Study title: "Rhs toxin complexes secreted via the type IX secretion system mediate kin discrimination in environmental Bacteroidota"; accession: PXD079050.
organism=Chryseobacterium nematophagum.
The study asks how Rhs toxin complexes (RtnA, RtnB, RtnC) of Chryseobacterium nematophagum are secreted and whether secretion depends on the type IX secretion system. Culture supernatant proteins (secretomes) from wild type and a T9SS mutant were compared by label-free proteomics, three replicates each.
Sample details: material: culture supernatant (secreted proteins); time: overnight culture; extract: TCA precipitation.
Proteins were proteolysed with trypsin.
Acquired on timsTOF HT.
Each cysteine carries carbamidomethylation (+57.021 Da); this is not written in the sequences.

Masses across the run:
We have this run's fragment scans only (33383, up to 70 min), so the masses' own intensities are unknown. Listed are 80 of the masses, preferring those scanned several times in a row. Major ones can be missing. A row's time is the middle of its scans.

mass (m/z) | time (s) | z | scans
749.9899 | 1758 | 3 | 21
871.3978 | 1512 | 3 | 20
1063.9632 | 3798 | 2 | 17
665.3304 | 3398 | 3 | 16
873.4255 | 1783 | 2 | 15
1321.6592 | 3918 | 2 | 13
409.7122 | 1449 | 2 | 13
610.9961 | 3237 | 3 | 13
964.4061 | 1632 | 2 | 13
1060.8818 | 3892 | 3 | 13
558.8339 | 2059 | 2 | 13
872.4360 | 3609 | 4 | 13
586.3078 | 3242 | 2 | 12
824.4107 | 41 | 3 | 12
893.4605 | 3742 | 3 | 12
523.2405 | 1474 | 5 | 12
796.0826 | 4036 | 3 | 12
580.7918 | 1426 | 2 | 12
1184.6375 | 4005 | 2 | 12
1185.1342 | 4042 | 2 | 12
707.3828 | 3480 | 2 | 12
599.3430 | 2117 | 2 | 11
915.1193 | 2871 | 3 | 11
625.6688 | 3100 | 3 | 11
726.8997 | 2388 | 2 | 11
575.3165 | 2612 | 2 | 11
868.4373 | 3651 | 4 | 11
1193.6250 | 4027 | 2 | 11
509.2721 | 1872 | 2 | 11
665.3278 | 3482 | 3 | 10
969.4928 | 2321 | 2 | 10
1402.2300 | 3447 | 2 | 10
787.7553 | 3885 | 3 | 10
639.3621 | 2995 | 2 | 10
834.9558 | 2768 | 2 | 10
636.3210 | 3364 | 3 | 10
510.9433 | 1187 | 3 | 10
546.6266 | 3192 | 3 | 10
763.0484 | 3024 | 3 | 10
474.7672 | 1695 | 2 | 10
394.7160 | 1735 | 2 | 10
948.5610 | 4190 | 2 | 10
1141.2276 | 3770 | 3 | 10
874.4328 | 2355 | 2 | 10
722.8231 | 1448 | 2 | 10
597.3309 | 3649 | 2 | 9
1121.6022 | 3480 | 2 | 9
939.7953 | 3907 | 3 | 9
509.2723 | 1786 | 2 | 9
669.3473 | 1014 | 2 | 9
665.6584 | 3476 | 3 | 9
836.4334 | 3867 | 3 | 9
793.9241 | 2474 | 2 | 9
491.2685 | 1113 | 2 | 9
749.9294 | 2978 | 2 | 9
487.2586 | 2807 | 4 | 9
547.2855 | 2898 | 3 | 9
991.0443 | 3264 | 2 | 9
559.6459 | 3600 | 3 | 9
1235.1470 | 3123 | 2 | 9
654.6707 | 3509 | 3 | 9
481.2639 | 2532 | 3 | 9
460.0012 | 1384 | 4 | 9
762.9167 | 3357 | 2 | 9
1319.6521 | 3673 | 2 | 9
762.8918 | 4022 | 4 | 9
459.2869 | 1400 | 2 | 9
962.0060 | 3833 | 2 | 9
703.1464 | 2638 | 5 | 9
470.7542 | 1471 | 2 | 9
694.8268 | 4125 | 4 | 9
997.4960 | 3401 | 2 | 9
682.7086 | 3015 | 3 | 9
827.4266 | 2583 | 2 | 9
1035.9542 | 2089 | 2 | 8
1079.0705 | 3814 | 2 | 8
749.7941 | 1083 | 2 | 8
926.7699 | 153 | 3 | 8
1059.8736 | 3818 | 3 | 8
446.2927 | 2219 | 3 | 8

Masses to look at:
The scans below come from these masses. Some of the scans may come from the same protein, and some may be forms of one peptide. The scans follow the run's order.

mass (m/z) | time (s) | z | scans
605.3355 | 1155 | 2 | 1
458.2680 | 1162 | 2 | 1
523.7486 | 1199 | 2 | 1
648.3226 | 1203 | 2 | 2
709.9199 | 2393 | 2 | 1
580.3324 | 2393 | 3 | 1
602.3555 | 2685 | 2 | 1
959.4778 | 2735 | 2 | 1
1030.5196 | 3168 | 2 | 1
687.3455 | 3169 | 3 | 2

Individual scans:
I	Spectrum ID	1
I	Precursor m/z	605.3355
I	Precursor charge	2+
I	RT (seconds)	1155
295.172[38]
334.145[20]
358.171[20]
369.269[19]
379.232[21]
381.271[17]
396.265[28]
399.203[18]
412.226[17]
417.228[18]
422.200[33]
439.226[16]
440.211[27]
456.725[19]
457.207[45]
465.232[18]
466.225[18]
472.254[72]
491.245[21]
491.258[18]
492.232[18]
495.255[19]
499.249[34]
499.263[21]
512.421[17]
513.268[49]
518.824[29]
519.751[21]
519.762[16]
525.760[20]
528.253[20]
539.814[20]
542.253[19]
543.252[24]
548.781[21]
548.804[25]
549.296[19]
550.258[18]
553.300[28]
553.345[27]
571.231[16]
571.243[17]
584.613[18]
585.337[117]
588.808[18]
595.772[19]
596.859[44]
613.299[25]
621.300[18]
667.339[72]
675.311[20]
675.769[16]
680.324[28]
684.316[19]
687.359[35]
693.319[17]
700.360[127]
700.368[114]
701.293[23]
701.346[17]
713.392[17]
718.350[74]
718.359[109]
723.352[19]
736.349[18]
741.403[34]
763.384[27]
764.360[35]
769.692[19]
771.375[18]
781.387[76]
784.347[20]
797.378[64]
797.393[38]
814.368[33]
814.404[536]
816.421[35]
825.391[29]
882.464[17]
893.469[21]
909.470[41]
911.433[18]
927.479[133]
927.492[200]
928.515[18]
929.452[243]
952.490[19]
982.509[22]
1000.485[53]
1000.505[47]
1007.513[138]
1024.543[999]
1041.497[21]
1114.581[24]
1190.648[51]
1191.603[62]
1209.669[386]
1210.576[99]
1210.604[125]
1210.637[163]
Peptide call: GKPINDLNNPK
Reliability: 0.99
Also possible: none
Labelled peaks: 472.254 is y4 | 585.337 is y5 | 700.360 is y6 | 814.404 is y7 | 927.492 is y8 | 1024.543 is y9 | 396.265 is b4 | 797.378 is y7-NH3 | 909.470 is y8-H2O | 1007.513 is y9-NH3 | 379.232 is b4-NH3 | 1209.669 is precursor | 457.207 is NDLN internal | 553.300 is PINDL internal | 667.339 is PINDLN internal

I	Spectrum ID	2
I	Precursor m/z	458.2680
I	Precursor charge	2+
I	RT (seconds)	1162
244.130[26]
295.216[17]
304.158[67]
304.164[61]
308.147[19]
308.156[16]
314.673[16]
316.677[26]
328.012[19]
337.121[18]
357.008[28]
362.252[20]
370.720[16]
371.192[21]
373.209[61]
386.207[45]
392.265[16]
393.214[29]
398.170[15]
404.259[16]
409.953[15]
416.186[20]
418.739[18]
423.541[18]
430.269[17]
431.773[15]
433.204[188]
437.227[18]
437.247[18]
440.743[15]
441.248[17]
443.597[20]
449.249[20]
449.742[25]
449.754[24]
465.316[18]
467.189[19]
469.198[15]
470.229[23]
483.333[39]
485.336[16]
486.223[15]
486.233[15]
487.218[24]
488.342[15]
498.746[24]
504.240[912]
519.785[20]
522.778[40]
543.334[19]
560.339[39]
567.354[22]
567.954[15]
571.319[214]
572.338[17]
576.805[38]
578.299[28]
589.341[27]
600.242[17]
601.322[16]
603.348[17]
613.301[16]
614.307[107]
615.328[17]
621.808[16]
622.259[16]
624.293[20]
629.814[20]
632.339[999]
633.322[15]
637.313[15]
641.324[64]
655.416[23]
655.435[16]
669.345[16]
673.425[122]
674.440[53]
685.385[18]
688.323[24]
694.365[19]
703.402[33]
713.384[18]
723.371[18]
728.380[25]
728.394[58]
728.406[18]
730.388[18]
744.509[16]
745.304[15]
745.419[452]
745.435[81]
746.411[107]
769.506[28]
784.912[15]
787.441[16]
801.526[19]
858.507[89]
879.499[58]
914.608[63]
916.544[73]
Peptide call: GILKAEER
Reliability: 0.99
Also possible: none
Labelled peaks: 304.164 is y2 | 433.204 is y3 | 504.240 is y4 | 632.339 is y5 | 316.677 is y5²⁺ | 745.419 is y6 | 373.209 is y6²⁺ | 858.507 is y7 | 483.333 is b5 | 486.233 is y4-H2O | 487.218 is y4-NH3 | 308.156 is y5-NH3²⁺ | 728.394 is y6-NH3 | 465.316 is b5-H2O | 449.754 is precursor-NH3²⁺

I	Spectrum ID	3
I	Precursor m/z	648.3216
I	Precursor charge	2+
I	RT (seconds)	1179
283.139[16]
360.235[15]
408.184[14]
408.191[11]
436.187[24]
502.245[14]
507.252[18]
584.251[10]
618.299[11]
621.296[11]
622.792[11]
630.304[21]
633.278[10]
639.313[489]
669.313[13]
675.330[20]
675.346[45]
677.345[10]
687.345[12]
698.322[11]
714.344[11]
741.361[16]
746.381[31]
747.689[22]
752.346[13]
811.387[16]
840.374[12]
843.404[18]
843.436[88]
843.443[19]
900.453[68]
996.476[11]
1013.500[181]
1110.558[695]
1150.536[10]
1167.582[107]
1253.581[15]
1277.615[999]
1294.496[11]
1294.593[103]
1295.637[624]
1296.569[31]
Peptide call: none found

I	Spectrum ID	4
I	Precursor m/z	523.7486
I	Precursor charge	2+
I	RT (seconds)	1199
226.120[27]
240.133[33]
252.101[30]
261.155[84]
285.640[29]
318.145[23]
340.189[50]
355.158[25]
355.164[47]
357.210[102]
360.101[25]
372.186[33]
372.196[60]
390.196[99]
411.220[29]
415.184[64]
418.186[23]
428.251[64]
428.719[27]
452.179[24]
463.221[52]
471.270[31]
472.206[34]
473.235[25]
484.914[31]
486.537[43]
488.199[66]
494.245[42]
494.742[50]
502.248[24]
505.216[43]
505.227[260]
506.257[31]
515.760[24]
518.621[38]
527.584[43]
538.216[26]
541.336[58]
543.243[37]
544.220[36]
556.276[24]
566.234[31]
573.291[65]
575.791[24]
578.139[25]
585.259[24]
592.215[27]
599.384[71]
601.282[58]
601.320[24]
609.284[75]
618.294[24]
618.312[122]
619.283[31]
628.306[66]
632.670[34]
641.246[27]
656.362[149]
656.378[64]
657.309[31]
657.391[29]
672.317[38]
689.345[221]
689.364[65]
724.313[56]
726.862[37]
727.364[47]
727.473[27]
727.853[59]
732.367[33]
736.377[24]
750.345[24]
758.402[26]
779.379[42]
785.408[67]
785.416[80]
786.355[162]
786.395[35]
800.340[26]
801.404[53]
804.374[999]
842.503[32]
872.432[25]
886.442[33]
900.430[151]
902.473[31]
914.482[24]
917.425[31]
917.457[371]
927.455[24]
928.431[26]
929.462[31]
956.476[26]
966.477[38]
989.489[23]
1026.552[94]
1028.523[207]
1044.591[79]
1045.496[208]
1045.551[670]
Peptide call: ELGEDLENK
Reliability: 0.90
Also possible: none
Labelled peaks: 261.155 is y2 | 390.196 is y3 | 618.312 is y5 | 804.374 is y7 | 917.457 is y8 | 544.220 is b5 | 657.309 is b6 | 786.355 is b7 | 372.186 is y3-H2O | 601.282 is y5-NH3 | 900.430 is y8-NH3 | 415.184 is LGED internal | 472.206 is DLEN internal

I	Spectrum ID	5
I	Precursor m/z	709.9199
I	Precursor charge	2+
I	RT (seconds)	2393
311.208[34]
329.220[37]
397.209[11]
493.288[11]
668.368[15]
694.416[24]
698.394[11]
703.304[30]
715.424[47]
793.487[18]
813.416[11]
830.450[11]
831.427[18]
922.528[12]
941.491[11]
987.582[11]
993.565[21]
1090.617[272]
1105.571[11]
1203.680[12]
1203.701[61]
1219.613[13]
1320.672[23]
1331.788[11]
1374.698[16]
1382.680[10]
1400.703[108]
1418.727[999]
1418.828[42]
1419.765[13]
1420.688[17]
Peptide call: SKLPAEVSLAYLK
Reliability: 0.99
Also possible: none
Labelled peaks: 694.416 is y6 | 793.487 is y7 | 922.528 is y8 | 993.565 is y9 | 1090.617 is y10 | 1203.701 is y11 | 1331.788 is y12 | 329.220 is b3 | 311.208 is b3-H2O | 1418.828 is precursor | 397.209 is PAEV internal

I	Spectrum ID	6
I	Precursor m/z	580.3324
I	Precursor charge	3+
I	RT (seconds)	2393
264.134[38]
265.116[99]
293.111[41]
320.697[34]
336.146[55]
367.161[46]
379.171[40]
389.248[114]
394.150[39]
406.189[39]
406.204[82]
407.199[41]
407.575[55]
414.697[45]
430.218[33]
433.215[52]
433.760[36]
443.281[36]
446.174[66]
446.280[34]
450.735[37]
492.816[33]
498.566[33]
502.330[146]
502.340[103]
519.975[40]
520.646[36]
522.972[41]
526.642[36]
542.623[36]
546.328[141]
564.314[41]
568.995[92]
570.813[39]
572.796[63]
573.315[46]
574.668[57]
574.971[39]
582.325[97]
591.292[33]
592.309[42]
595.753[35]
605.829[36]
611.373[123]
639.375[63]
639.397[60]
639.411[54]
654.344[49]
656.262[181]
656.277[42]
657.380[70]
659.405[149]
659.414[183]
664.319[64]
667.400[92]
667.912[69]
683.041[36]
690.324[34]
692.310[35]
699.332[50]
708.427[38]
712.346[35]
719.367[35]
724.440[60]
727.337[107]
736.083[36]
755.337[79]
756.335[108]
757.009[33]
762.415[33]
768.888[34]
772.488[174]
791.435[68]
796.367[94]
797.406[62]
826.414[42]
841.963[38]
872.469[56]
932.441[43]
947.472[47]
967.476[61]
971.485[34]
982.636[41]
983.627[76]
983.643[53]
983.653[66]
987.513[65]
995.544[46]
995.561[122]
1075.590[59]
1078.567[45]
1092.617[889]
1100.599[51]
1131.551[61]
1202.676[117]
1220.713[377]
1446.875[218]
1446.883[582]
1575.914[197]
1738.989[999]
Peptide call: YELIKPENLHLITR
Reliability: 0.99
Also possible: none
Labelled peaks: 389.248 is y3 | 502.330 is y4 | 639.397 is y5 | 433.760 is y7²⁺ | 995.561 is y8 | 1092.617 is y9 | 1220.713 is y10 | 667.400 is y11²⁺ | 1446.883 is y12 | 1575.914 is y13 | 293.111 is b2 | 406.204 is b3 | 987.513 is b8 | 1100.599 is b9 | 1075.590 is y9-NH3 | 265.116 is a2 | 574.668 is precursor-NH3³⁺ | 1738.989 is precursor

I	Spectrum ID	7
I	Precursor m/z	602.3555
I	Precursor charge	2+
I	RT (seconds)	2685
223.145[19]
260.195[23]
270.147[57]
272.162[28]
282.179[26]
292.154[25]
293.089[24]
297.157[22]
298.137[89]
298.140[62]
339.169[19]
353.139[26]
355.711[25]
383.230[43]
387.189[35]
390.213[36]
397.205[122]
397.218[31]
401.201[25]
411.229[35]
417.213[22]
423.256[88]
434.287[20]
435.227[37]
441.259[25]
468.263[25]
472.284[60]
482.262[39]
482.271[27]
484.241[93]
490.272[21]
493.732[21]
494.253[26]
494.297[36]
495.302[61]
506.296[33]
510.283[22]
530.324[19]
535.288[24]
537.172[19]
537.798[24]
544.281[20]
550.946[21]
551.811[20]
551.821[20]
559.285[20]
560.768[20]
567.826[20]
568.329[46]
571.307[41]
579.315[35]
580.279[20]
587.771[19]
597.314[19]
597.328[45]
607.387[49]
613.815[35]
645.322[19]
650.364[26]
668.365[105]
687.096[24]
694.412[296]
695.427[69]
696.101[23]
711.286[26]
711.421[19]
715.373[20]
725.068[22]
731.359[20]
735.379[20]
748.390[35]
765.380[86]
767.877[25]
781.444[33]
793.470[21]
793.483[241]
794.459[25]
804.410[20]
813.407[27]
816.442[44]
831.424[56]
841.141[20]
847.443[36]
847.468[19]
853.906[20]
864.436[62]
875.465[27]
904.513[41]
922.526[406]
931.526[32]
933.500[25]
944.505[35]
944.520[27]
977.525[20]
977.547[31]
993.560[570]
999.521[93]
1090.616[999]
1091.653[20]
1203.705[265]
Relative to scan 5, this peptide measures about 215.13 Da lighter. The peaks in common include scan 5's y6, y7, y8, y9 and y10.
Peptide call: LPAEVSLAYLK
Reliability: 0.99
Also possible: none
Labelled peaks: 260.195 is y2 | 423.256 is y3 | 494.297 is y4 | 607.387 is y5 | 694.412 is y6 | 793.483 is y7 | 922.526 is y8 | 993.560 is y9 | 1090.616 is y10 | 282.179 is b3 | 411.229 is b4 | 510.283 is b5 | 597.328 is b6 | 781.444 is b8 | 944.505 is b9 | 904.513 is y8-H2O | 579.315 is b6-H2O | 383.230 is a4 | 272.162 is SLA internal | 298.140 is PAE internal | 387.189 is AEVS internal | 397.205 is PAEV internal | 484.241 is PAEVS internal

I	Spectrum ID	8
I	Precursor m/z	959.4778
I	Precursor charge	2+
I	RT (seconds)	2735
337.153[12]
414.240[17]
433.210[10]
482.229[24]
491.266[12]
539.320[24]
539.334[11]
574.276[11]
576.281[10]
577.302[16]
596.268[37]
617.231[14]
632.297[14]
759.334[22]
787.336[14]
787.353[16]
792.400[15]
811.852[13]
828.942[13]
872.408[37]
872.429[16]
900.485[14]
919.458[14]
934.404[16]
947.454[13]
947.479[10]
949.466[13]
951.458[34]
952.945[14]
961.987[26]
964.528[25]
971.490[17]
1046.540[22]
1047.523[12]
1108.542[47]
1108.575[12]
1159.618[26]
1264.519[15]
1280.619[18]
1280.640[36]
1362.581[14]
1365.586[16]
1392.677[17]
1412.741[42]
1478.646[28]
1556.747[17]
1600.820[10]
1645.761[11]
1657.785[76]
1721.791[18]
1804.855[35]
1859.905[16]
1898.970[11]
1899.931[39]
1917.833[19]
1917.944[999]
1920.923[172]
Peptide call: IFTFETAHVLYNYDGK
Reliability: 0.99
Also possible: none
Labelled peaks: 482.229 is y4 | 596.268 is y5 | 759.334 is y6 | 872.408 is y7 | 971.490 is y8 | 1108.542 is y9 | 1280.619 is y11 | 1556.747 is y13 | 1657.785 is y14 | 1804.855 is y15 | 947.454 is b8 | 1046.540 is b9 | 1159.618 is b10 | 632.297 is y11-NH3²⁺ | 491.266 is b4-H2O | 792.400 is b7-H2O | 1917.944 is precursor

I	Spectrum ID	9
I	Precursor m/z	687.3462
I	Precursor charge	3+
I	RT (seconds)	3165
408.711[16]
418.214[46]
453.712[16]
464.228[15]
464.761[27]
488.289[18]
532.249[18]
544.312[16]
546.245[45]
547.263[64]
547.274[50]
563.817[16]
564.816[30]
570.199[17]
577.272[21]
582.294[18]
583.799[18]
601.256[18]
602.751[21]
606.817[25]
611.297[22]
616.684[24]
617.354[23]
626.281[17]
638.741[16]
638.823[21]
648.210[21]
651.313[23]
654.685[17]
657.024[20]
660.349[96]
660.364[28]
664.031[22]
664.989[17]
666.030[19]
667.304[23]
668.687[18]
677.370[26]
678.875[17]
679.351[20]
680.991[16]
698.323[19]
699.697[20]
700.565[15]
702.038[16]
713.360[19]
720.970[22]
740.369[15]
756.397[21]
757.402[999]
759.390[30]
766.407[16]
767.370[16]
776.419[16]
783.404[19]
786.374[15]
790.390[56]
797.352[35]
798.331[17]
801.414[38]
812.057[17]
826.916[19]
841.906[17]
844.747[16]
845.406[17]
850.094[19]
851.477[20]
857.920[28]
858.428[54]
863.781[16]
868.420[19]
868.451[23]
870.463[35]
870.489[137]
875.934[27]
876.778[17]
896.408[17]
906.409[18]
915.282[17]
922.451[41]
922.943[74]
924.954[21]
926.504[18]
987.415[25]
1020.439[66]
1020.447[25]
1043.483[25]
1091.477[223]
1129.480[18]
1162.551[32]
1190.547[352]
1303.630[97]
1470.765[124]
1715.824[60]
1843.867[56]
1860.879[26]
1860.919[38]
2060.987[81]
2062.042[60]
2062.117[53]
Peptide call: FFISHGTDDAVIPLEWGR
Reliability: 0.99
Also possible: none
Labelled peaks: 418.214 is y3 | 547.263 is y4 | 660.349 is y5 | 757.402 is y6 | 870.489 is y7 | 783.404 is y14²⁺ | 826.916 is y15²⁺ | 790.390 is b7 | 1020.439 is b9 | 1091.477 is b10 | 546.245 is b10²⁺ | 1190.547 is b11 | 1303.630 is b12 | 740.369 is y6-NH3 | 1162.551 is a11

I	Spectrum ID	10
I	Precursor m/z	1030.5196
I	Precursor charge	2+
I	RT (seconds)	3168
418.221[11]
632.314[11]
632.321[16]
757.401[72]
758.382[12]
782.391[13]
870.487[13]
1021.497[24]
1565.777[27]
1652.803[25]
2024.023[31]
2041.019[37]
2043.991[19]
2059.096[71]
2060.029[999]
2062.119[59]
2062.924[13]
Same neutral mass as scan 9, at another charge and at about the same time. The peaks in common include scan 9's y3, y6 and y7.
Peptide call: FFISHGTDDAVIPLEWGR
Reliability: 0.90
Also possible: none
Labelled peaks: 418.221 is y3 | 757.401 is y6 | 870.487 is y7 | 1565.777 is y14 | 1652.803 is y15 | 632.321 is b5 | 2060.029 is precursor

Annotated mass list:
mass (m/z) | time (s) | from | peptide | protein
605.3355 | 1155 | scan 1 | GKPINDLNNPK | queD
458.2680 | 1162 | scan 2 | GILKAEER | proC
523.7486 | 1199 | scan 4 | ELGEDLENK | queD
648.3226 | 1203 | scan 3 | no label | -
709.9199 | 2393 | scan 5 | SKLPAEVSLAYLK | queD
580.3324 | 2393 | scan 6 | YELIKPENLHLITR | proC
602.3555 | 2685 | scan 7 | LPAEVSLAYLK | queD
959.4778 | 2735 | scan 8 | IFTFETAHVLYNYDGK | queD
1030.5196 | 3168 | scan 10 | FFISHGTDDAVIPLEWGR | Phospholipase (A0A3M7LBD1)
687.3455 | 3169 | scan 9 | FFISHGTDDAVIPLEWGR | Phospholipase (A0A3M7LBD1)

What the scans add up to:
- Scans 1, 4, 5, 7 and 8: 5 peptides of 6-carboxy-5,6,7,8-tetrahydropterin synthase (queD, A0A3M7L8U2). These scans cover residues 7-22, 39-49, 85-93 and 119-131 of its 148 residues.
- Scans 2 and 6: 2 peptides of Pyrroline-5-carboxylate reductase (proC, A0A3M7TKY9). These scans cover residues 22-35 and 254-261 of its 267 residues.